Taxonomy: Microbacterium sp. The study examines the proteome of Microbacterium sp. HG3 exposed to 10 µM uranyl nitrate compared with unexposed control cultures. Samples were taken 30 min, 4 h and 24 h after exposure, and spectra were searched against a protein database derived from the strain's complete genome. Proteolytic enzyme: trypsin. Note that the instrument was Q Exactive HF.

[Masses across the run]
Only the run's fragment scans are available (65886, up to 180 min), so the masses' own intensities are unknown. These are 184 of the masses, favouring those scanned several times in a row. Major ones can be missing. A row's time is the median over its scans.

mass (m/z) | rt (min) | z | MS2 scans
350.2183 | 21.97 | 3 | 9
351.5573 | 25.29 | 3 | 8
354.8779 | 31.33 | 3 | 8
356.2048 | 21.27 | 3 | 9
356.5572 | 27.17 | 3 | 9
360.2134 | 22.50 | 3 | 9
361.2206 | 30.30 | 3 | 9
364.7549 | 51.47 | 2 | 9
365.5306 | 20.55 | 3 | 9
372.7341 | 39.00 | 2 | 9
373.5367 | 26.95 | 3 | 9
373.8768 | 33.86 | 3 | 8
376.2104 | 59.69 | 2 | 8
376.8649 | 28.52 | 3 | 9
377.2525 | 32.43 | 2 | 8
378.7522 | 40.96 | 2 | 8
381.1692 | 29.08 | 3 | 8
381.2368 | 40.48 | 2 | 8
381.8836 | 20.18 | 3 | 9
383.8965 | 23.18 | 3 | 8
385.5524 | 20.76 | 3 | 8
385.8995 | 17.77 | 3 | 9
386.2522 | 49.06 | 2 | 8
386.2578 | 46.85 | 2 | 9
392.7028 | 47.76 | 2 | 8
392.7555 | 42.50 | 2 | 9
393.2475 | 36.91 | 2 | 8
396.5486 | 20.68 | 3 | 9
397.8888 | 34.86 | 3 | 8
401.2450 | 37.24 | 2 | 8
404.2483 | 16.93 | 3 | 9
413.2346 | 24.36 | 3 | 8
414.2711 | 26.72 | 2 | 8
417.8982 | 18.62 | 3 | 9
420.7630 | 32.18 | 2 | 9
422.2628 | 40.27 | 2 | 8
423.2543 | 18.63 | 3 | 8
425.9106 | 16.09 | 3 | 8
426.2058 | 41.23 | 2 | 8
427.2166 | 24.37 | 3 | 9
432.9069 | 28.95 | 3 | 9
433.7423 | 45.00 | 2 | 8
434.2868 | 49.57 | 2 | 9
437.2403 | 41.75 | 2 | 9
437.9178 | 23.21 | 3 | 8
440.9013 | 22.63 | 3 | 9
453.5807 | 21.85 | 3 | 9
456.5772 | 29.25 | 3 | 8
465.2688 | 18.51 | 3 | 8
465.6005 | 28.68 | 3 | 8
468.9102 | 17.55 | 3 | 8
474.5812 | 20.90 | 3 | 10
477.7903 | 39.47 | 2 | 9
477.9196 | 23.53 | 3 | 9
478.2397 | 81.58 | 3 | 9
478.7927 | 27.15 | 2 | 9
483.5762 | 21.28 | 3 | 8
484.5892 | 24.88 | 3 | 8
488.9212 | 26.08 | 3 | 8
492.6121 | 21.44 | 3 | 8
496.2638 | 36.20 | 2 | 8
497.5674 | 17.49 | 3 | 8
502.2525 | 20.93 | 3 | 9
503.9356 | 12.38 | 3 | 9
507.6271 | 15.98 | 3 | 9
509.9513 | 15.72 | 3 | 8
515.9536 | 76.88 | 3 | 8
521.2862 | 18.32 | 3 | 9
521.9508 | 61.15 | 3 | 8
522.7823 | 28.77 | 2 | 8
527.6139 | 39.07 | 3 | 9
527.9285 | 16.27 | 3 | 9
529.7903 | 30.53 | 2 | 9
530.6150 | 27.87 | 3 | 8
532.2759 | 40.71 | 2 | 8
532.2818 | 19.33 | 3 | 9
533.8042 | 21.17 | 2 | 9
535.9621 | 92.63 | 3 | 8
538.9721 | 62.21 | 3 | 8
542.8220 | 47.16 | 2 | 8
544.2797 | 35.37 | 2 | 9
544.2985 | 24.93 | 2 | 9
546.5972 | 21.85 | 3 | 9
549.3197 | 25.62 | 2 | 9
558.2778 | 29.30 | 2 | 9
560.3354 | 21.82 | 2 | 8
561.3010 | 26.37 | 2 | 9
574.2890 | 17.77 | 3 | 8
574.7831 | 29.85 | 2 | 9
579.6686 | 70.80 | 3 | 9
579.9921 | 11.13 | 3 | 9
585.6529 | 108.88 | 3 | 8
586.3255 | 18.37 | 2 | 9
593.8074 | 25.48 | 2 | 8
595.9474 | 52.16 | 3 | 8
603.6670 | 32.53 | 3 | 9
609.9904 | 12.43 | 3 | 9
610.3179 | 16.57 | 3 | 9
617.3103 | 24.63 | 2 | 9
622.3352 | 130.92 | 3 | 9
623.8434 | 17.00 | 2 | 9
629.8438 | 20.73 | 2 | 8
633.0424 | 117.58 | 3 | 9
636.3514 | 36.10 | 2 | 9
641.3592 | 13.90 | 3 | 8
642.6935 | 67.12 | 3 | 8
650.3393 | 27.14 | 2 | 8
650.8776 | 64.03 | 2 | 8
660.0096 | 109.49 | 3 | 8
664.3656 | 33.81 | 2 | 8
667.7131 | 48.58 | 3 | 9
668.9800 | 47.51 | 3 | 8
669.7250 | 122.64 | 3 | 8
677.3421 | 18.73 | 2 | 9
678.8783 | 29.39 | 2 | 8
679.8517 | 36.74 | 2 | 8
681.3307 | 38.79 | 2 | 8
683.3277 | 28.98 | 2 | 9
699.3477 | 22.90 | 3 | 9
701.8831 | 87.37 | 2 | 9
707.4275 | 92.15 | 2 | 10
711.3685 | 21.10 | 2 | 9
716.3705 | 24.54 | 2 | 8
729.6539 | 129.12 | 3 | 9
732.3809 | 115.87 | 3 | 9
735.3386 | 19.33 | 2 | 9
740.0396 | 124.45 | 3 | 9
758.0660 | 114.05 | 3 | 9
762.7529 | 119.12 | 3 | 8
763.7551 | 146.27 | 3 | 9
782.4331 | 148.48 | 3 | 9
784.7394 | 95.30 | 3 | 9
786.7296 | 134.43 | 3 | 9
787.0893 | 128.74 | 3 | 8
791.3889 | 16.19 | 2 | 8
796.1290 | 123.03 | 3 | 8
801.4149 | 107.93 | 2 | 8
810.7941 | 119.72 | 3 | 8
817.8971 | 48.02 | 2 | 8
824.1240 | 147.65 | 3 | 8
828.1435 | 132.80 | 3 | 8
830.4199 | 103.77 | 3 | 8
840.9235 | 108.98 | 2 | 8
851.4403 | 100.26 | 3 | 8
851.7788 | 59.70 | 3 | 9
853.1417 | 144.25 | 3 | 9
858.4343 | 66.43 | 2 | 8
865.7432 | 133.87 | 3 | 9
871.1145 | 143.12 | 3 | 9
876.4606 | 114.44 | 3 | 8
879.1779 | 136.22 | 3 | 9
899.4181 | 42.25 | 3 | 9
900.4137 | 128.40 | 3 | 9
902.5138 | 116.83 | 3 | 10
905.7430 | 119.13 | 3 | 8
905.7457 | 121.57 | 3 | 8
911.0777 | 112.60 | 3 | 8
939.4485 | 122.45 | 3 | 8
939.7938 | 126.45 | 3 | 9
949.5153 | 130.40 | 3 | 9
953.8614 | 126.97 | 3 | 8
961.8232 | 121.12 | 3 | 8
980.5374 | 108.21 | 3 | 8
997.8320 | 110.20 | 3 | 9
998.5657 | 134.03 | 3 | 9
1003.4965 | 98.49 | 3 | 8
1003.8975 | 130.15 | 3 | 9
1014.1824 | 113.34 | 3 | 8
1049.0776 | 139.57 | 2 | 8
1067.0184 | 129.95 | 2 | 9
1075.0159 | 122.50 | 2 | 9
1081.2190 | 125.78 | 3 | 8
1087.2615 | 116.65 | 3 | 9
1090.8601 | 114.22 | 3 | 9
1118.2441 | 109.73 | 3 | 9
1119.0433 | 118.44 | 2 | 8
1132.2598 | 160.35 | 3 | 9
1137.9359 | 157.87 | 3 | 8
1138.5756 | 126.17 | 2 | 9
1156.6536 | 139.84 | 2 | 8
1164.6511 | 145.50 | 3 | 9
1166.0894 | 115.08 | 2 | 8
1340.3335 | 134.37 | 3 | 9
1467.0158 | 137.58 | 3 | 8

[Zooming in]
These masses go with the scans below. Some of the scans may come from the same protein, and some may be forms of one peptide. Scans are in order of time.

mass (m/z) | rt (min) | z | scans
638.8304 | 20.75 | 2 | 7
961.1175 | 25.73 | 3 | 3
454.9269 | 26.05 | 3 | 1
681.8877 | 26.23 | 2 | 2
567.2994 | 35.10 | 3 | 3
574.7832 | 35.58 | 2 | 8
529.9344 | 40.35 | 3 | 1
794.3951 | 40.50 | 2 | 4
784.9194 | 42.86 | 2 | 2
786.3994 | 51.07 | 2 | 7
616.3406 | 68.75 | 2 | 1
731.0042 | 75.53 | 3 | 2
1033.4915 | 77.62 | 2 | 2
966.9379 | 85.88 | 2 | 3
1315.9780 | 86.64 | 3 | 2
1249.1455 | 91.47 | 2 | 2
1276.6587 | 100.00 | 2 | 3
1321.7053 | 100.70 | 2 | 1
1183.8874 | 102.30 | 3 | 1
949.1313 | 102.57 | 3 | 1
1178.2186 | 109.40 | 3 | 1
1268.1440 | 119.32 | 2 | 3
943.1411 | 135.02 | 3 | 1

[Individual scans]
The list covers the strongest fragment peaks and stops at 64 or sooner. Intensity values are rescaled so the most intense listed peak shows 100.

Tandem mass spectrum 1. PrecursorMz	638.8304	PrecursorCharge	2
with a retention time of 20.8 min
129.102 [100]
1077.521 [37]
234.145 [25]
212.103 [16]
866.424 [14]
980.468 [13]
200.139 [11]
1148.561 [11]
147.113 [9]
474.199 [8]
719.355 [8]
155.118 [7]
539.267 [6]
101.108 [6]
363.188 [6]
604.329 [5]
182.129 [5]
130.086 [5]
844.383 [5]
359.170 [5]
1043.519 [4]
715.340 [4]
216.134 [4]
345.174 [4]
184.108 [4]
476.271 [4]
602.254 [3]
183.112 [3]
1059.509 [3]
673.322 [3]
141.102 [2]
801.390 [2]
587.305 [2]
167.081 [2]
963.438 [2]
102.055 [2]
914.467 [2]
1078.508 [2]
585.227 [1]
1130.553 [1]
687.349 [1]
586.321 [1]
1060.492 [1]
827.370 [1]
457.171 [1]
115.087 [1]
Matched peaks: y1-H2O (129.102); y9 (1077.521); y2 (234.145); internal-PN (212.103); y7 (866.424); y8 (980.468); b2 (200.139); y10 (1148.561); y1 (147.113); internal-PNFD (474.199); y6 (719.355); y9(2+) (539.267); a1 (101.108); y3 (363.188); y5 (604.329); b2-H2O (182.129); y1-NH3 (130.086); internal-PNF (359.170); b9 (1043.519); internal-PNFDQL (715.340); y2-H2O (216.134); y3-H2O (345.174); internal-PN-CO (184.108); y4 (476.271); internal-PNFDQ (602.254); b2-NH3 (183.112); y9-H2O (1059.509); b6 (673.322); b7 (801.390); y5-NH3 (587.305); y8-NH3 (963.438); imm(E) (102.055); b8 (914.467); b10 (1130.553); y5-H2O (586.321); y9-NH3 (1060.492)
Peptide: KAPNFDQLESK - 99%
Protein: F0F1 ATP synthase subunit beta (atpD, A0ACD4B2A3, Microbacterium maritypicum)

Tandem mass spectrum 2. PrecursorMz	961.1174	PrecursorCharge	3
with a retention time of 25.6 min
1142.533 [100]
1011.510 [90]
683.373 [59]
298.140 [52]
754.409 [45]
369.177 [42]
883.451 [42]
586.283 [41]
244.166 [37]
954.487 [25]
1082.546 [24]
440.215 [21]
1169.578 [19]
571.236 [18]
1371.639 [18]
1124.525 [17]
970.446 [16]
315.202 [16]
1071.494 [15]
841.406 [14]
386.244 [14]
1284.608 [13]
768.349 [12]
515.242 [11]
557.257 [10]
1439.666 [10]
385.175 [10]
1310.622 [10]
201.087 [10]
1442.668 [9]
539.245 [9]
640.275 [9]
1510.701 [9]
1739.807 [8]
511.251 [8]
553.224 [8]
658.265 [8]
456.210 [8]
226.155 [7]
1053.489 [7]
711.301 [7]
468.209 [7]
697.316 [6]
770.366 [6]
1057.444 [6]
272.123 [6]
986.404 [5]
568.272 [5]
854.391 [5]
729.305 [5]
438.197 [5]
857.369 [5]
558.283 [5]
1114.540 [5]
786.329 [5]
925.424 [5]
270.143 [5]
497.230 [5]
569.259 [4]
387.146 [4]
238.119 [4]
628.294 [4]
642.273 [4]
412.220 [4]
Matched peaks: b12 (1142.533); y11 (1011.510); y7 (683.373); b3-NH3 (298.140); y8 (754.409); b4-NH3 (369.177); y9 (883.451); b6 (586.283); y2 (244.166); y10 (954.487); y12 (1082.546); internal-PAEAA (440.215); y13 (1169.578); internal-PAEASD (571.236); y15 (1371.639); b12-H2O (1124.525); b10 (970.446); y3 (315.202); b11 (1071.494); b9 (841.406); y4 (386.244); y14 (1284.608); b5 (515.242); internal-PSAETA (557.257); b15 (1439.666); internal-EAPS (385.175); b14 (1310.622); internal-AE (201.087); y16 (1442.668); b16 (1510.701); y19 (1739.807); internal-PAEAS (456.210); y2-H2O (226.155); b11-H2O (1053.489); b8 (770.366); internal-AEA (272.123); b6-H2O (568.272); a12 (1114.540); internal-TAP (270.143); b5-H2O (497.230); b6-NH3 (569.259)
Peptide: KADAEAPSAETAPAEASDSAGAEAPAEAAPK - 99%

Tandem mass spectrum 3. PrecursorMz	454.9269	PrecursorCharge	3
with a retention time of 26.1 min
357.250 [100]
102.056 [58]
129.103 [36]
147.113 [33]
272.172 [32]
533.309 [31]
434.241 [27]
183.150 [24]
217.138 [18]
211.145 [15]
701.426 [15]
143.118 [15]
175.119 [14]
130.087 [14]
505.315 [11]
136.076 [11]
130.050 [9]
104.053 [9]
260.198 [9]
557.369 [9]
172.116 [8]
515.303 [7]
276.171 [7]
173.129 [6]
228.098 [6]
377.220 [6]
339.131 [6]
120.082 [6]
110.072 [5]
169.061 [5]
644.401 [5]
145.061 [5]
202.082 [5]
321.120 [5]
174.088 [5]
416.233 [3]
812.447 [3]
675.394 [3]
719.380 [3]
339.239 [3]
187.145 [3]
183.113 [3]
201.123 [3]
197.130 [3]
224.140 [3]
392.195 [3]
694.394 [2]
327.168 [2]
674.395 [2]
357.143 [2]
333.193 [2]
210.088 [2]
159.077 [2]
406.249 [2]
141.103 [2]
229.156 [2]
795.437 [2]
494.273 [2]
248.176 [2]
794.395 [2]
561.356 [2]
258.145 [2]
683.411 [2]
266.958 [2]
Matched peaks: y3 (357.250); imm(E) (102.056); y1-H2O (129.103); y1 (147.113); b5 (533.309); b4 (434.241); internal-PI-CO (183.150); internal-PI (211.145); y7 (701.426); y1-NH3 (130.087); a5 (505.315); y2 (260.198); y5 (557.369); b5-H2O (515.303); b2 (276.171); internal-TV-CO (173.129); b3 (377.220); imm(F) (120.082); y6 (644.401); internal-GS (145.061); b4-H2O (416.233); y8-H2O (812.447); b7 (719.380); y3-H2O (339.239); internal-TV-H2O (183.113); internal-TV (201.123); internal-VP (197.130); internal-TG (159.077); a4 (406.249); a2 (248.176); internal-TGV (258.145); y7-H2O (683.411)
Peptide: KFTGVEGSTVPIK - 50%; else KFTGVEGSTVPLK - 50%
I/L variants: identical fragment masses.
Protein: F0F1 ATP synthase subunit beta (atpD, A0ACD4B2A3, Microbacterium maritypicum)

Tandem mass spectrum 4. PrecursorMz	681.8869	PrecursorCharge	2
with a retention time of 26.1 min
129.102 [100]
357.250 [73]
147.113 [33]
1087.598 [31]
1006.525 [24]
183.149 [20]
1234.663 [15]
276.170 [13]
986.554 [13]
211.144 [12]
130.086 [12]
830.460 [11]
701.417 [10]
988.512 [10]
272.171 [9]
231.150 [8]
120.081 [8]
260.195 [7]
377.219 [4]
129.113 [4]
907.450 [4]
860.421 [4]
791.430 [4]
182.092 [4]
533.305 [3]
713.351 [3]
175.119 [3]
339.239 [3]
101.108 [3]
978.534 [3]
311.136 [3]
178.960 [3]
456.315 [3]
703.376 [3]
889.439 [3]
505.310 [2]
Matched peaks: y1-H2O (129.102); y3 (357.250); y1 (147.113); y11 (1087.598); b10 (1006.525); internal-PI-CO (183.149); y12 (1234.663); b2 (276.170); y10 (986.554); internal-PI (211.144); y1-NH3 (130.086); y8 (830.460); y7 (701.417); b10-H2O (988.512); imm(F) (120.081); y2 (260.195); b3 (377.219); b9 (907.450); b5 (533.305); y3-H2O (339.239); a1 (101.108); y4 (456.315); b9-H2O (889.439); a5 (505.310)
Peptide: KFTGVEGSTVPIK - 50%; else KFTGVEGSTVPLK - 50%
I/L variants: identical fragment masses.
Protein: F0F1 ATP synthase subunit beta (atpD, A0ACD4B2A3, Microbacterium maritypicum)

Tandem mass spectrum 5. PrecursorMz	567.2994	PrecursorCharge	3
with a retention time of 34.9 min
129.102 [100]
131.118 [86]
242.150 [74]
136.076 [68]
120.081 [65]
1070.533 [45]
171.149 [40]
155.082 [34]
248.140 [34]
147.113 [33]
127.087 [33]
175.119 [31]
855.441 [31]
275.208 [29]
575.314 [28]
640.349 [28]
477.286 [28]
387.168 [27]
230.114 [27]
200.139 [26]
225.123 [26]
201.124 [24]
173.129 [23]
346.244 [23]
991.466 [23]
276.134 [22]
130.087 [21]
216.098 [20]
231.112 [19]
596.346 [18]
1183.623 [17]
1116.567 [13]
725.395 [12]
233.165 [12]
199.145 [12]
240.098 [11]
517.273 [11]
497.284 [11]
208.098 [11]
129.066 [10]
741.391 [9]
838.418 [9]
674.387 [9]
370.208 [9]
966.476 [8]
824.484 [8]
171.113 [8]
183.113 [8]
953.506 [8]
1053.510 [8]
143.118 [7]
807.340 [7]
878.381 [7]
Matched peaks: y1-H2O (129.102); b2 (242.150); imm(Y) (136.076); imm(F) (120.081); y9 (1070.533); internal-QF-CO (248.140); y1 (147.113); y7 (855.441); y2 (275.208); y5 (640.349); y4 (477.286); internal-AK (200.139); b2-NH3 (225.123); internal-LS (201.124); internal-LS-CO (173.129); y3 (346.244); internal-QF (276.134); y1-NH3 (130.087); internal-SQ (216.098); y10 (1183.623); b4 (517.273); y6 (741.391); y7-NH3 (838.418); b3 (370.208); y8-NH3 (966.476); internal-LS-H2O (183.113); y9-NH3 (1053.510)
Peptide: IQQFLSQNTYMAKK - 99%
Protein: F0F1 ATP synthase subunit beta (atpD, A0ACD4B2A3, Microbacterium maritypicum)
Further peaks fit a co-eluting peptide: GPTVTQYEVEVGHGVK, charge 3, m/z 567.29; its peaks: b2 (155.082); y5 (497.284); y7 (725.395); y9 (953.506); y10 (1116.567)

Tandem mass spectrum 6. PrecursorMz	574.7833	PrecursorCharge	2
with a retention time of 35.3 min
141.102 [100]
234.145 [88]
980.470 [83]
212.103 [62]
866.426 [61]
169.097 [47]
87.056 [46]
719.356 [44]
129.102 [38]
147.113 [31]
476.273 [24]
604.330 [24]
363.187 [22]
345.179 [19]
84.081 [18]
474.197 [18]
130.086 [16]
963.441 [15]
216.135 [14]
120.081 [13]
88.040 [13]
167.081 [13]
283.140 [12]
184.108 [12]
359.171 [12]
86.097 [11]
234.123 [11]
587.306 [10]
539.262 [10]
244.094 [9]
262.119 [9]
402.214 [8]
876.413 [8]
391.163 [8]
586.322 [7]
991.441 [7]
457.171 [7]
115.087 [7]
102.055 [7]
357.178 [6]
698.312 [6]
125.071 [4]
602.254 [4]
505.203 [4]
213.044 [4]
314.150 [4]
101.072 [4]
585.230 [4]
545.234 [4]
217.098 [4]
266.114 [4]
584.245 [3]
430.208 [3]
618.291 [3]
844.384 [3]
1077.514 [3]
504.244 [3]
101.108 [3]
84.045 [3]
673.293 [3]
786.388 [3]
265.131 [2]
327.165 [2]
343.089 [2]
Against scan 1, the neutral mass is about 128.09 Da lighter. Shared peaks include that scan's y3, y4, y5, y6, y7, y8, y9 and y9(2+). Moved by the same mass: that scan's b6 to 545.234 (b5 here), b7 to 673.293 (b6 here).
Matched peaks: a2 (141.102); y2 (234.145); y8 (980.470); internal-PN (212.103); y7 (866.426); b2 (169.097); imm(N) (87.056); y6 (719.356); y1-H2O (129.102); y1 (147.113); y4 (476.273); y5 (604.330); y3 (363.187); y3-H2O (345.179); imm(K-NH3) (84.081); internal-PNFD (474.197); y1-NH3 (130.086); y8-NH3 (963.441); y2-H2O (216.135); imm(F) (120.081); imm(D) (88.040); b3 (283.140); internal-PN-CO (184.108); internal-PNF (359.171); imm(L/I) (86.097); internal-NF-CO (234.123); y5-NH3 (587.306); y9(2+) (539.262); internal-DQ (244.094); internal-NF (262.119); a4 (402.214); internal-FDQ (391.163); y5-H2O (586.322); imm(E) (102.055); internal-DQL (357.178); internal-PNFDQ (602.254); internal-NFDQ (505.203); imm(Q) (101.072); b5 (545.234); b3-NH3 (266.114); b4 (430.208); y9 (1077.514); internal-FDQL (504.244); imm(K) (101.108); imm(E-H2O) (84.045); b6 (673.293); b3-H2O (265.131)
Peptide: APNFDQLESK - 99%
Protein: F0F1 ATP synthase subunit beta (atpD, A0ACD4B2A3, Microbacterium maritypicum)

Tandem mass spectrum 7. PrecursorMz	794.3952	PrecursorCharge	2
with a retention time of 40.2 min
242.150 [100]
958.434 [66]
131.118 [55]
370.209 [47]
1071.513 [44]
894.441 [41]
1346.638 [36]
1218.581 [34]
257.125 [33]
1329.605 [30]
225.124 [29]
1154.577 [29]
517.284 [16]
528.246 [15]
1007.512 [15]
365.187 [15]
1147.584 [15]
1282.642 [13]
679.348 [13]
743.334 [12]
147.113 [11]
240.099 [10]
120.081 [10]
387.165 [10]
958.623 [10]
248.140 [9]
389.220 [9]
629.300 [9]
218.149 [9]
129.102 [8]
Relative to scan 5, this peptide measures about 112.10 Da lighter. Recurring here: scan 5's b2, b3, b4 and y1. Shifted by that mass: that scan's y4 to 365.187 (y3 here), y5 to 528.246 (y4 here), y6 to 629.300 (y5 here), y7 to 743.334 (y6 here), y9 to 958.434 (y8 here).
Matched peaks: b2 (242.150); y8 (958.434); b3 (370.209); y9 (1071.513); y11 (1346.638); y10 (1218.581); internal-QQ (257.125); y11-NH3 (1329.605); b2-NH3 (225.124); y10-CH4SO (1154.577); b4 (517.284); y4 (528.246); y9-CH4SO (1007.512); y3 (365.187); y11-CH4SO (1282.642); y6 (743.334); y1 (147.113); imm(F) (120.081); internal-QFL (389.220); y5 (629.300); y2 (218.149); y1-H2O (129.102)
Peptide: IQQFLSQNTYM[Oxidation]AK - 99%
Protein: F0F1 ATP synthase subunit beta (atpD, A0ACD4B2A3, Microbacterium maritypicum)

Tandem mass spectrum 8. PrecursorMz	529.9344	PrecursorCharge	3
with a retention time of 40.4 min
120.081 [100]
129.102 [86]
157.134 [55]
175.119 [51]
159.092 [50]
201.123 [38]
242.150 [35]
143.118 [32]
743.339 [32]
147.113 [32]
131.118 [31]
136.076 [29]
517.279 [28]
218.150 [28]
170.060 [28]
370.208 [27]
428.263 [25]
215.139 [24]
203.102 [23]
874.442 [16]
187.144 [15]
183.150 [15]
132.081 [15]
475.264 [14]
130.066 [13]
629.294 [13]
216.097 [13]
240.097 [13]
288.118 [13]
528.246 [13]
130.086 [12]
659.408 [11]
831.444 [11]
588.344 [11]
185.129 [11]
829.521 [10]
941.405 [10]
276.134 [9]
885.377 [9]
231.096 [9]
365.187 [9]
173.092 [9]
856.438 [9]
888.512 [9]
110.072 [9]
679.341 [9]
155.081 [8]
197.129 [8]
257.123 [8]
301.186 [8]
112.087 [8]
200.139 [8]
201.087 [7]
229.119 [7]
Same neutral mass as scan 7, in a different charge state and at about the same time. Shared peaks include that scan's b3, b4, y1, y2, y3, y4, y5 and y6.
Matched peaks: imm(F) (120.081); y1-H2O (129.102); y2-NH3 (201.123); b2 (242.150); y6 (743.339); y1 (147.113); imm(Y) (136.076); b4 (517.279); y2 (218.150); b3 (370.208); y5 (629.294); y4 (528.246); y1-NH3 (130.086); y8-NH3 (941.405); y3 (365.187); y6-CH4SO (679.341); y3-CH4SO (301.186); y2-H2O (200.139)
Peptide: IQQFLSQNTYM[Oxidation]AK - 99%
Protein: F0F1 ATP synthase subunit beta (atpD, A0ACD4B2A3, Microbacterium maritypicum)

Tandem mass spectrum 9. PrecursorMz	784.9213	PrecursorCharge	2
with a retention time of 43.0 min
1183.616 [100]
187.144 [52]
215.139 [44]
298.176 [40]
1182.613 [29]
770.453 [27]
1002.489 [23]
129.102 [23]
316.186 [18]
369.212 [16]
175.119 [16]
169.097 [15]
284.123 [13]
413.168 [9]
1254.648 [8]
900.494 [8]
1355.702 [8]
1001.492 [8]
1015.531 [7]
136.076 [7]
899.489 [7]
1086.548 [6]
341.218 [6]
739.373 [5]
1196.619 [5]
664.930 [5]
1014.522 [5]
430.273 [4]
Matched peaks: a2 (187.144); b2 (215.139); b3-H2O (298.176); y12 (1182.613); y8 (770.453); b3 (316.186); b4-H2O (369.212); y1 (175.119); internal-AP (169.097); internal-PAD (284.123); internal-PADQ[Deamidated] (413.168); y9 (899.489); y10 (1014.522); y4 (430.273)
Peptide: TLTAPADQ[Deamidated]PATAVVGR - 99%
Protein: F0F1 ATP synthase subunit beta (atpD, A0ACD4B2A3, Microbacterium maritypicum)

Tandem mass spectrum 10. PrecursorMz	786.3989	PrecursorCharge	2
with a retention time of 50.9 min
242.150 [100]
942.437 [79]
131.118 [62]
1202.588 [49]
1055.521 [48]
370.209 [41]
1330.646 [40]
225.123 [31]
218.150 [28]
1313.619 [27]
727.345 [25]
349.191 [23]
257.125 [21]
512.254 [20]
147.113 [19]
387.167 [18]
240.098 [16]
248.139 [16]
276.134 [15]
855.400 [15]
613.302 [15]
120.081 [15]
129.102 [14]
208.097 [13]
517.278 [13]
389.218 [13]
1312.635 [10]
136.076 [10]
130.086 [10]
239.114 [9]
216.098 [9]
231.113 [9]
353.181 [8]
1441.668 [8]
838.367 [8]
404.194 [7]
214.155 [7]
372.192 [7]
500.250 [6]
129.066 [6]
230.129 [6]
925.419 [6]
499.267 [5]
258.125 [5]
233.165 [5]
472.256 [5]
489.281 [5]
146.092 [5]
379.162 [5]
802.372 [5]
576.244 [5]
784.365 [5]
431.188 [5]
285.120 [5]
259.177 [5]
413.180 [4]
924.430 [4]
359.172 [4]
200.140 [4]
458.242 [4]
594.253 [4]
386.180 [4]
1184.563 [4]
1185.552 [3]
Compared with scan 7, the neutral mass is about 15.99 Da lighter. The peaks in common include scan 7's b2, b3, b4, y1 and y2. Moved by the same mass: that scan's y3 to 349.191, y4 to 512.254, y5 to 613.302, y6 to 727.345, y8 to 942.437.
Matched peaks: b2 (242.150); y8 (942.437); y10 (1202.588); y9 (1055.521); b3 (370.209); y11 (1330.646); b2-NH3 (225.123); y2 (218.150); y11-NH3 (1313.619); y6 (727.345); y3 (349.191); internal-QQ (257.125); y4 (512.254); y1 (147.113); internal-QF-CO (248.139); internal-QF (276.134); y7 (855.400); y5 (613.302); imm(F) (120.081); y1-H2O (129.102); b4 (517.278); internal-QFL (389.218); y11-H2O (1312.635); imm(Y) (136.076); y1-NH3 (130.086); internal-SQ (216.098); b3-NH3 (353.181); y12-NH3 (1441.668); internal-QQF (404.194); a2 (214.155); b4-NH3 (500.250); b4-H2O (499.267); a4 (489.281); internal-NTY (379.162); internal-SQNT (431.188); y8-H2O (924.430); y2-H2O (200.140); y10-NH3 (1185.552)
Peptide: IQQFLSQNTYMAK - 99%
Protein: F0F1 ATP synthase subunit beta (atpD, A0ACD4B2A3, Microbacterium maritypicum)

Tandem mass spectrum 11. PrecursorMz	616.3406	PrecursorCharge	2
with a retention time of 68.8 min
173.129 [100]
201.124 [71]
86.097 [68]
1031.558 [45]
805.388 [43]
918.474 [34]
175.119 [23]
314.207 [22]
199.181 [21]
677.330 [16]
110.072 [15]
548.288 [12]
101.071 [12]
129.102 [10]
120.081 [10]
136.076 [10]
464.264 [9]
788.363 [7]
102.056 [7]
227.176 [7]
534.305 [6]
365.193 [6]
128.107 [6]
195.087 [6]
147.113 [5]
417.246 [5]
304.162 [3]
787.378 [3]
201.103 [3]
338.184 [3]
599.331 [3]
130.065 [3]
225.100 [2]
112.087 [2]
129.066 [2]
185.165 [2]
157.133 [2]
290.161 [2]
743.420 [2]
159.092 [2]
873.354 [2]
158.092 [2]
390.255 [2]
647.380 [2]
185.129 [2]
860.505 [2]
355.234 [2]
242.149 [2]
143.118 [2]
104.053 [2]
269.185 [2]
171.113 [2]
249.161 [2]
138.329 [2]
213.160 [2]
Matched peaks: a2 (173.129); b2 (201.124); imm(L/I) (86.097); y8 (1031.558); y6 (805.388); y7 (918.474); y1 (175.119); b3 (314.207); internal-LI-CO (199.181); y5 (677.330); y4 (548.288); imm(Q) (101.071); y6-NH3 (788.363); imm(E) (102.056); internal-LI (227.176); y3 (417.246); y2 (304.162); y6-H2O (787.378); imm(R-NH3) (112.087); internal-VL-CO (185.165); y1-NH3 (158.092); internal-LIQ (355.234); internal-IQ (242.149); imm(M) (104.053); internal-VL (213.160)
Peptide: TVLIQEMIQ[Deamidated]R - 99%
Protein: F0F1 ATP synthase subunit beta (atpD, A0ACD4B2A3, Microbacterium maritypicum)

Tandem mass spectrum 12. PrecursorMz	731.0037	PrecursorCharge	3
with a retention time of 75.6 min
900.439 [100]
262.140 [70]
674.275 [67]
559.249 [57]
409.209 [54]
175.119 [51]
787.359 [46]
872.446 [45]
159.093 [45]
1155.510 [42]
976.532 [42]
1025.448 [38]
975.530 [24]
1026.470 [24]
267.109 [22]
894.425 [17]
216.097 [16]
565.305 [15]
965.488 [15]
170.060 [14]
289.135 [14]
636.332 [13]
Matched peaks: b8 (900.439); y2 (262.140); b6 (674.275); b5 (559.249); y3 (409.209); b7 (787.359); a8 (872.446); y9 (1025.448); internal-HE (267.109); y8 (894.425); y5 (565.305); y6 (636.332)
Peptide: TREGN[Deamidated]DLIHEMEEAGVFDK - 95%
Protein: F0F1 ATP synthase subunit beta (atpD, A0ACD4B2A3, Microbacterium maritypicum)

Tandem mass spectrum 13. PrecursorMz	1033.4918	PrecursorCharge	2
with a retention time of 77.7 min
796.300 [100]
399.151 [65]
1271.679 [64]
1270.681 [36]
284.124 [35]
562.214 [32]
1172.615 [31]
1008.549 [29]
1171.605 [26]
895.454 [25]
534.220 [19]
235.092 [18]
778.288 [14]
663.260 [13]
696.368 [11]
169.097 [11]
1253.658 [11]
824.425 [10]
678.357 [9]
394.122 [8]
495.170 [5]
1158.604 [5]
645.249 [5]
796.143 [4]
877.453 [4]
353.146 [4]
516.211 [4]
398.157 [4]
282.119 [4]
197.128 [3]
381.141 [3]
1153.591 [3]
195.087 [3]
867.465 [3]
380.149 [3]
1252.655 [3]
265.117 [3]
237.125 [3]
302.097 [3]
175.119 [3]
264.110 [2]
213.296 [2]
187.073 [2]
Matched peaks: y7 (796.300); internal-PADD (399.151); b12 (1270.681); internal-PAD (284.124); internal-PADDY (562.214); b11 iso1 (1172.615); b10 (1008.549); b11 (1171.605); b9 (895.454); y2 (235.092); y7-H2O (778.288); internal-PADDYT (663.260); b7 (696.368); internal-PA (169.097); b12-NH3 (1253.658); b8 (824.425); b7-H2O (678.357); internal-DDY (394.122); y4-H2O (495.170); b9-H2O (877.453); y3 (398.157); b3 (282.119); internal-VP (197.128); b11-H2O (1153.591); b2 (195.087); a9 (867.465); y3-H2O (380.149); internal-YT (265.117); internal-YT-CO (237.125); internal-ADD (302.097); b3-H2O (264.110); internal-AD (187.073)
Peptide: GHSITSLQAIYVPADDYTD - 99%
Protein: F0F1 ATP synthase subunit beta (atpD, A0ACD4B2A3, Microbacterium maritypicum)

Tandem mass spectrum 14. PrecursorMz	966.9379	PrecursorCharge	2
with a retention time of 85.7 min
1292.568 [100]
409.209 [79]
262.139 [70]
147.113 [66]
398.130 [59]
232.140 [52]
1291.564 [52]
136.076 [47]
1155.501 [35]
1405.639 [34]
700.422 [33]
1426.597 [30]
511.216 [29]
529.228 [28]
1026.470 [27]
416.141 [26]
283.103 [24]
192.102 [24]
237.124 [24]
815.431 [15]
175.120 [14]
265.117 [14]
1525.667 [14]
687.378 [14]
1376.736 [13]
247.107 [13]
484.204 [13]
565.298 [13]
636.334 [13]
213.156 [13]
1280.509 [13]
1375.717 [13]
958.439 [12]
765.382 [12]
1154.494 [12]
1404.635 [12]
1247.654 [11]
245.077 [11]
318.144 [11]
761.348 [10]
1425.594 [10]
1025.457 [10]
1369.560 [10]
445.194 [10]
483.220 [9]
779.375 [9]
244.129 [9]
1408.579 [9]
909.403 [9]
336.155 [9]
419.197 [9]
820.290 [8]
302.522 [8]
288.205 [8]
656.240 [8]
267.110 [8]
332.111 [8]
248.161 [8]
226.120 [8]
Compared with scan 12, this peptide measures about 258.13 Da lighter. The peaks in common include that scan's y2, y3, y5, y6 and y9. Shifted by that mass: scan 12's b6 to 416.141 (b4 here), b7 to 529.228 (b5 here).
Matched peaks: y3 (409.209); y2 (262.139); y1 (147.113); b4-H2O (398.130); y11 (1291.564); b5-H2O (511.216); b5 (529.228); b4 (416.141); b3-H2O (283.103); y5 (565.298); y6 (636.334); b11-NH3 (1280.509); precursor-NH3(2+) (958.439); y7 (765.382); y10 (1154.494); y12 (1404.635); b7-H2O (761.348); b13 (1425.594); y9 (1025.457); b7 (779.375); y2-H2O (244.129); b13-NH3 (1408.579); internal-HE (267.110)
Peptide: EGNDLIHEMEEAGVFDK - 99%
Protein: F0F1 ATP synthase subunit beta (atpD, A0ACD4B2A3, Microbacterium maritypicum)

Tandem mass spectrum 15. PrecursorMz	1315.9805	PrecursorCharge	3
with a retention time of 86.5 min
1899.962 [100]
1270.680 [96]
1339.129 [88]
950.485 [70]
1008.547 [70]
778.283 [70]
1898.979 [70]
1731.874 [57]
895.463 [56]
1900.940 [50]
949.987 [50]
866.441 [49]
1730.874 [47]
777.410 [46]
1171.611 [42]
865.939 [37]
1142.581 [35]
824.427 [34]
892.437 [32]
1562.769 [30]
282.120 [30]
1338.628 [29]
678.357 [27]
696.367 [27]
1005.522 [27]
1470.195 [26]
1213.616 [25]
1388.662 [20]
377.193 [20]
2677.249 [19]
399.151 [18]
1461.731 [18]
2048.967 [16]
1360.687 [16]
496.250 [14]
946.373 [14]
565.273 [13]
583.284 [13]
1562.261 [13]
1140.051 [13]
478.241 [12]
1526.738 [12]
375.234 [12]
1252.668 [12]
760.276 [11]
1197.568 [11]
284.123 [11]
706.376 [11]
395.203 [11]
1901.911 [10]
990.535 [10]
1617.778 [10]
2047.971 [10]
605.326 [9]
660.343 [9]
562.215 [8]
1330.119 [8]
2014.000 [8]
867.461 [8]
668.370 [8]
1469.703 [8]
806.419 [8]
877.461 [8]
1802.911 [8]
Relative to scan 13, the neutral mass is about 1879.95 Da heavier. Recurring here: that scan's b3, b7, b8, b9, b10, b11 and b12.
Matched peaks: b12 (1270.680); y25(2+) iso1 (1339.129); y18(2+) iso1 (950.485); b10 (1008.547); y16 iso1 (1731.874); b9 (895.463); y18(2+) (949.987); y16(2+) iso1 (866.441); y16 (1730.874); y7 (777.410); b11 (1171.611); y16(2+) (865.939); y10 (1142.581); b8 (824.427); y8 (892.437); y14 (1562.769); b3 (282.120); y25(2+) (1338.628); b7-H2O (678.357); b7 (696.367); y9 (1005.522); y27(2+) iso1 (1470.195); y11 (1213.616); b4-H2O (377.193); internal-PADD (399.151); y13 (1461.731); b19 iso1 (2048.967); y12 (1360.687); b5 (496.250); b6-H2O (565.273); b6 (583.284); b5-H2O (478.241); y3 (375.234); b12-H2O (1252.668); internal-PAD (284.123); y6 (706.376); b4 (395.203); b10-H2O (990.535); b19 (2047.971); y5 (605.326); internal-PADDY (562.215); y25-NH3(2+) (1330.119); y19 (2014.000); a7 (668.370); y27(2+) (1469.703); b8-H2O (806.419); b9-H2O (877.461)
Peptide: GHSITSLQAIYVPADDYTDPAPATTFAHLDATTELSR - 99%
Protein: F0F1 ATP synthase subunit beta (atpD, A0ACD4B2A3, Microbacterium maritypicum)

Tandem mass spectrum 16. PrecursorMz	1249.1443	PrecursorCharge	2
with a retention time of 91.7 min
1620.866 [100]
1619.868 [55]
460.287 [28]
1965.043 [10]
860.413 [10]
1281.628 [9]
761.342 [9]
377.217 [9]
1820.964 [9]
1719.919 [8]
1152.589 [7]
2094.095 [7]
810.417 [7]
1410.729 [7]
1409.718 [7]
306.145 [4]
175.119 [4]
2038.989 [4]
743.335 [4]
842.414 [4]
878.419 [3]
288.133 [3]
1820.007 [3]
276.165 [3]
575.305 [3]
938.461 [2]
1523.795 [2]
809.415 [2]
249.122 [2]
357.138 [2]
Matched peaks: y14 iso1 (1620.866); y14 (1619.868); y4 (460.287); b9-H2O (860.413); y11 (1281.628); b8-H2O (761.342); y10 (1152.589); y12 iso1 (1410.729); y12 (1409.718); b3 (306.145); y1 (175.119); b9 (878.419); b3-H2O (288.133); y16 (1820.007); y2 (276.165); y5 (575.305); y8 (938.461); y7 (809.415); b2 (249.122)
Peptide: FTGVEGSTVPLKETIESFDAITR - 99%
Protein: F0F1 ATP synthase subunit beta (atpD, A0ACD4B2A3, Microbacterium maritypicum)

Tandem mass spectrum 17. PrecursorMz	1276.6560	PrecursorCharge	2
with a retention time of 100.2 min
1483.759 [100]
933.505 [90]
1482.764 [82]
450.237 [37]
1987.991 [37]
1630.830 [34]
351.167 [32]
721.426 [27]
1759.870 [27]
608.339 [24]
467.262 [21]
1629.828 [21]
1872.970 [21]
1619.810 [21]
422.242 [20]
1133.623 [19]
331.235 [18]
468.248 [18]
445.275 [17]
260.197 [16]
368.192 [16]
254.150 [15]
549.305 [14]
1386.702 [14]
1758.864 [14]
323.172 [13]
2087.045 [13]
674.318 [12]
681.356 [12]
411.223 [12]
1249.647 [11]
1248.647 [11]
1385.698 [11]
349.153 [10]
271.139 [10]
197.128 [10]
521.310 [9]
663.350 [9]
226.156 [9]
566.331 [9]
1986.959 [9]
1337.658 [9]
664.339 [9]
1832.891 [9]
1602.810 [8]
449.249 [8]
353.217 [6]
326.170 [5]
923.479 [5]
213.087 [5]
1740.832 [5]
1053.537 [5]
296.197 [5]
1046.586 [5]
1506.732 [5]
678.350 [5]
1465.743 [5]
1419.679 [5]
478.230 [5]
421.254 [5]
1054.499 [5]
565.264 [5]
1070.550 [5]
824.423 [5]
Matched peaks: y13 iso1 (1483.759); y8 (933.505); y13 (1482.764); b5-NH3 (450.237); y14 iso1 (1630.830); b4-NH3 (351.167); y6 (721.426); y15 iso1 (1759.870); y5 (608.339); b5 (467.262); y14 (1629.828); b15 (1619.810); y10 (1133.623); y3 (331.235); y4 (445.275); y2 (260.197); b4 (368.192); internal-GPV (254.150); b6-NH3 (549.305); y12 iso1 (1386.702); y15 (1758.864); internal-PDIYNA (674.318); b7 (681.356); internal-PVVD (411.223); y11 iso1 (1249.647); y11 (1248.647); y12 (1385.698); internal-YNA (349.153); b3 (271.139); internal-PV (197.128); b7-H2O (663.350); b6 (566.331); y17 (1986.959); b7-NH3 (664.339); b5-H2O (449.249); internal-GPVV (353.217); internal-IPD (326.170); b9 (923.479); internal-PD (213.087); y15-H2O (1740.832); b10-NH3 (1053.537); internal-PVV (296.197); y9 (1046.586); b14 (1506.732); y13-NH3 (1465.743); b13 (1419.679); b10 (1070.550)
Peptide: VNGPVVDIEFPHDSIPDIYNALK - 99%
Protein: F0F1 ATP synthase subunit beta (atpD, A0ACD4B2A3, Microbacterium maritypicum)

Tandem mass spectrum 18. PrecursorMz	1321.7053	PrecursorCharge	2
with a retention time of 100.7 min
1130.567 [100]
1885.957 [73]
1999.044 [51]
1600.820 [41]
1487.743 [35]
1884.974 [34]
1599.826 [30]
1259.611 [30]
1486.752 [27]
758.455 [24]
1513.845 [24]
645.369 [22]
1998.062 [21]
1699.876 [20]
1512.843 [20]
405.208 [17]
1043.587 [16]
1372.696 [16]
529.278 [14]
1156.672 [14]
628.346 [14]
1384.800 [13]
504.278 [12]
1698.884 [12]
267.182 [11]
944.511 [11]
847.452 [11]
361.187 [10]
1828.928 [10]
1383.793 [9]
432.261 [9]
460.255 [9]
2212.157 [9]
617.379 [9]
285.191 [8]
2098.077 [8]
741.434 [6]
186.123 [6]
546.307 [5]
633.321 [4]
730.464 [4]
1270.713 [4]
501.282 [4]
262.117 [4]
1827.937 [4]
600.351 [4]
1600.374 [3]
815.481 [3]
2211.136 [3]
Matched peaks: y10 (1130.567); y14 iso1 (1600.820); y13 iso1 (1487.743); y17 (1884.974); y14 (1599.826); y11 (1259.611); y13 (1486.752); b7 (758.455); b14 iso1 (1513.845); b6 (645.369); y18 (1998.062); y15 iso1 (1699.876); b14 (1512.843); y3 (405.208); b10 (1043.587); y12 (1372.696); b5-NH3 (529.278); b11 (1156.672); b6-NH3 (628.346); b13 iso1 (1384.800); y4 (504.278); y15 (1698.884); b3-H2O (267.182); b9 (944.511); y7 (847.452); internal-VFN (361.187); b13 (1383.793); b4 (432.261); internal-VFNV (460.255); a6 (617.379); b3 (285.191); b7-NH3 (741.434); b2 (186.123); b5 (546.307); y5 (633.321); a7 (730.464); b12 (1270.713); internal-FN (262.117); y16 (1827.937); b8 (815.481); y20 (2211.136)
Peptide: GKVFNVIGEVLNLEPGETIEVTER - 99%
Protein: F0F1 ATP synthase subunit beta (atpD, A0ACD4B2A3, Microbacterium maritypicum)

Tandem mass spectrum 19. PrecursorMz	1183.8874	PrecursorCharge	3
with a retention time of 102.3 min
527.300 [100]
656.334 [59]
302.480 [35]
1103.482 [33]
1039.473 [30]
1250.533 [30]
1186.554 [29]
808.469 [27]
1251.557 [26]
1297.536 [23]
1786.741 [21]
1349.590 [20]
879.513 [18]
Matched peaks: y5 (527.300); y6 (656.334); y10 (1103.482); y10-CH4SO (1039.473); y11 (1250.533); b11 (1297.536); b16 (1786.741); y12 (1349.590)
Peptide: EGNDLIHEMEEAGVFDKTALVFGQM[Oxidation]DEPPGTR with an M+1 precursor - 60%
Protein: F0F1 ATP synthase subunit beta (atpD, A0ACD4B2A3, Microbacterium maritypicum), if the peptide is right

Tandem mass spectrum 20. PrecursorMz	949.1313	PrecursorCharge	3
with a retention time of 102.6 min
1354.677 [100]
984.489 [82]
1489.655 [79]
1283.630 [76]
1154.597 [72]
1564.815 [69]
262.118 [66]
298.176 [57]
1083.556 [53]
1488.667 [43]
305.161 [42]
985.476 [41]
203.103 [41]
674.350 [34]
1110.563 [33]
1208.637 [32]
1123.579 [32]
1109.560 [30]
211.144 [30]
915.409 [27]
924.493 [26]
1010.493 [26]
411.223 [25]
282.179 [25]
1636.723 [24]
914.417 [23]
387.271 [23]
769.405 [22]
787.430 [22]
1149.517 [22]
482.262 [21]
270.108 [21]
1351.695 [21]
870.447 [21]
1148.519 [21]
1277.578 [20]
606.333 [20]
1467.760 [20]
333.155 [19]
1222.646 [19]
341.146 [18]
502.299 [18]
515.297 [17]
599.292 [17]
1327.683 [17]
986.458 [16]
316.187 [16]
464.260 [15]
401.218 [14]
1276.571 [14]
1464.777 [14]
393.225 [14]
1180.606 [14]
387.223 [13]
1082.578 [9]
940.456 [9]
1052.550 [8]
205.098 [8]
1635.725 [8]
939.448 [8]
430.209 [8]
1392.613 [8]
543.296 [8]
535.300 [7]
Matched peaks: b3-H2O (298.176); b2 (203.103); y6 (674.350); y10 (1123.579); y8 (924.493); y3 (387.271); y7 (787.430); y12 (1351.695); y11 (1222.646); y4 (502.299); b3 (316.187); y13 (1464.777); b4 (387.223); y9 (1052.550)
Peptide: TTIAM[Oxidation]GEESTEITLEVAQHLGDDLVR with an M+1 precursor - 70%
Protein: F0F1 ATP synthase subunit beta (atpD, A0ACD4B2A3, Microbacterium maritypicum), if the peptide is right

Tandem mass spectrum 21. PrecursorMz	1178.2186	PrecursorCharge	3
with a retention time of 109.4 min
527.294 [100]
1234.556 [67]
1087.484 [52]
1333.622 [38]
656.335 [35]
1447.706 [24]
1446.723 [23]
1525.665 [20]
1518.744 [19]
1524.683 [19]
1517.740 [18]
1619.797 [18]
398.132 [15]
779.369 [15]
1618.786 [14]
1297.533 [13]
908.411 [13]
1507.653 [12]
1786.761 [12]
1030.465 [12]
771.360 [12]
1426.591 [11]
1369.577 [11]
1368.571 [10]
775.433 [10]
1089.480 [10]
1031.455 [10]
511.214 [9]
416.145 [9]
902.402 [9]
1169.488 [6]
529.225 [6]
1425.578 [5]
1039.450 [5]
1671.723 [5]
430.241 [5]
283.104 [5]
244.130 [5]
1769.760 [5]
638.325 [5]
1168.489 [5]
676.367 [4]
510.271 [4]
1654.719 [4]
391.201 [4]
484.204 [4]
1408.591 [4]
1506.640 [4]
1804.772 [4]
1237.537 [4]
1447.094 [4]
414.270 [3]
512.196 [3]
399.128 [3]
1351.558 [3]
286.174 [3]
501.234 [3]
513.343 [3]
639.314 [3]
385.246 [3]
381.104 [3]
Relative to scan 14, this peptide measures about 1599.77 Da heavier. Recurring here: that scan's b4, b5, b7 and b13.
Matched peaks: y5 (527.294); y11 (1234.556); y10 (1087.484); y12 (1333.622); y6 (656.335); y14 iso1 (1518.744); y14 (1517.740); y15 iso1 (1619.797); b4-H2O (398.132); b7 (779.369); y15 (1618.786); b11 (1297.533); b8 (908.411); b14-NH3 (1507.653); b16 (1786.761); y9 (1030.465); y7 (771.360); b12 iso1 (1369.577); b12 (1368.571); b5-H2O (511.214); b4 (416.145); y8 (902.402); b10 iso1 (1169.488); b5 (529.225); b13 (1425.578); b9 (1039.450); b15 (1671.723); y4 (430.241); b3-H2O (283.104); internal-DK (244.130); y6-H2O (638.325); b10 (1168.489); y5-NH3 (510.271); b15-NH3 (1654.719); b14-H2O (1506.640); internal-KTAL (414.270); b5-NH3 (512.196); b12-NH3 (1351.558); internal-TAL (286.174); y6-NH3 (639.314); internal-TALV (385.246)
Peptide: EGNDLIHEMEEAGVFDKTALVFGQMDEPPGTR - 99%
Protein: F0F1 ATP synthase subunit beta (atpD, A0ACD4B2A3, Microbacterium maritypicum)

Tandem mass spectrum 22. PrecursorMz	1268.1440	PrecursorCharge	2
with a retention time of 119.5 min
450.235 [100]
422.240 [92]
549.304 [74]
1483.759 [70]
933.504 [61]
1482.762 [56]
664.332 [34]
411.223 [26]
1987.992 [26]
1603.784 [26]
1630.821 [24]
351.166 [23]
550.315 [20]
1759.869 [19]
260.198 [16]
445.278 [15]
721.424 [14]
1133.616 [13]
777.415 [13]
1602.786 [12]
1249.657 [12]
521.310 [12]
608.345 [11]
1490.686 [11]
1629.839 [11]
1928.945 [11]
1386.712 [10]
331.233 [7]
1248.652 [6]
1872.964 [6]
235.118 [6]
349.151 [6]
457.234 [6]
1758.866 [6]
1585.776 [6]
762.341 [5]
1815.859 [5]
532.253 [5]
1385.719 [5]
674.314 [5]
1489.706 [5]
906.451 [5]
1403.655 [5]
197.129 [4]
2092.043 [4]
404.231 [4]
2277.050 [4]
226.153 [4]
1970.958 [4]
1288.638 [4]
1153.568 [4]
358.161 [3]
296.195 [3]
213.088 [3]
Compared with scan 17, the neutral mass is about 17.02 Da lighter. The peaks in common include scan 17's y6, y8, y10, y11, y12, y13, y14 and y15. Moved by the same mass: scan 17's b4 to 351.166, b5 to 450.235, b6 to 549.304, b7 to 664.332, b9 to 906.451.
Matched peaks: b5 (450.235); a5 (422.240); b6 (549.304); y13 iso1 (1483.759); y8 (933.504); y13 (1482.762); b7 (664.332); internal-PVVD (411.223); b4 (351.166); y2 (260.198); y4 (445.278); y6 (721.424); y10 (1133.616); b8 (777.415); b15 (1602.786); a6 (521.310); y5 (608.345); y14 (1629.839); y3 (331.233); y11 (1248.652); internal-PH (235.118); internal-YNA (349.151); internal-VDIE (457.234); y15 (1758.866); b15-NH3 (1585.776); y12 (1385.719); internal-PDIYNA (674.314); b14 (1489.706); b9 (906.451); internal-PV (197.129); internal-DIE (358.161); internal-PVV (296.195); internal-PD (213.088)
Peptide: VN[Ammonia-loss]GPVVDIEFPHDSIPDIYNALK - 70%
Protein: F0F1 ATP synthase subunit beta (atpD, A0ACD4B2A3, Microbacterium maritypicum), if the peptide is right

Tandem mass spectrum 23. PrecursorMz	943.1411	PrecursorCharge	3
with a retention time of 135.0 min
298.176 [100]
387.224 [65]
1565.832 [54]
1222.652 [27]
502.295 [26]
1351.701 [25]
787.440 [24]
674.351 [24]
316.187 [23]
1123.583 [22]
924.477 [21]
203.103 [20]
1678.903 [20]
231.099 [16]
Matched peaks: b3-H2O (298.176); y14 (1565.832); y11 (1222.652); y4 (502.295); y12 (1351.701); y7 (787.440); y6 (674.351); b3 (316.187); y10 (1123.583); y8 (924.477); b2 (203.103); y15 (1678.903); internal-TE (231.099)
Peptide: TTITIGDESTEITLEVAQHLGDDLVR with an M+1 precursor - 90%
Protein: a variant or close relative of F0F1 ATP synthase subunit beta (atpD, A0ACD4B2A3, Microbacterium maritypicum)

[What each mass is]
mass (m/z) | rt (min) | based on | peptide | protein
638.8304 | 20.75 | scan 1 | KAPNFDQLESK | atpD
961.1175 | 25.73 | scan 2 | KADAEAPSAETAPAEASDSAGAEAPAEAAPK | -
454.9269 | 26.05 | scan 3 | KFTGVEGSTVPIK (I or L uncertain) | atpD
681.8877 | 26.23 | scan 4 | KFTGVEGSTVPIK (I or L uncertain) | atpD
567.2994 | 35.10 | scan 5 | IQQFLSQNTYMAKK | atpD
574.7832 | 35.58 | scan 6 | APNFDQLESK | atpD
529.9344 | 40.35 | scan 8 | IQQFLSQNTYM[Oxidation]AK | atpD
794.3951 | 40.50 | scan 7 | IQQFLSQNTYM[Oxidation]AK | atpD
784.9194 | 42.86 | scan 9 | TLTAPADQ[Deamidated]PATAVVGR | atpD
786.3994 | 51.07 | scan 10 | IQQFLSQNTYMAK | atpD
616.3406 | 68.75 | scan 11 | TVLIQEMIQ[Deamidated]R | atpD
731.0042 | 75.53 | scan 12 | TREGN[Deamidated]DLIHEMEEAGVFDK | atpD
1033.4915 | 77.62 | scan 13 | GHSITSLQAIYVPADDYTD | atpD
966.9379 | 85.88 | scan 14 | EGNDLIHEMEEAGVFDK | atpD
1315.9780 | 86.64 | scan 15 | GHSITSLQAIYVPADDYTDPAPATTFAHLDATTELSR | atpD
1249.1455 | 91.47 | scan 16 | FTGVEGSTVPLKETIESFDAITR | atpD
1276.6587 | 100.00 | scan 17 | VNGPVVDIEFPHDSIPDIYNALK | atpD
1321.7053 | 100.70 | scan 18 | GKVFNVIGEVLNLEPGETIEVTER | atpD
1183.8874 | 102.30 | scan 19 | EGNDLIHEMEEAGVFDKTALVFGQM[Oxidation]DEPPGTR with an M+1 precursor (uncertain) | atpD, if the peptide is right
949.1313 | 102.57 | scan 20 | TTIAM[Oxidation]GEESTEITLEVAQHLGDDLVR with an M+1 precursor (uncertain) | atpD, if the peptide is right
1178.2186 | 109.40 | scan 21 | EGNDLIHEMEEAGVFDKTALVFGQMDEPPGTR | atpD
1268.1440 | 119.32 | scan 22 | VN[Ammonia-loss]GPVVDIEFPHDSIPDIYNALK (uncertain) | atpD, if the peptide is right
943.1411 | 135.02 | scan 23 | TTITIGDESTEITLEVAQHLGDDLVR with an M+1 precursor | a variant or close relative of atpD

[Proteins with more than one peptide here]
- Scans 1, 3, 4, 5, 6, 7, 8, 9, 10, 11, 12, 13, 14, 15, 16, 17, 18, 21 and 23: 16 peptides of F0F1 ATP synthase subunit beta (atpD, A0ACD4B2A3, Microbacterium maritypicum) or of its close relatives. Scans 19, 20 and 22 may belong here too.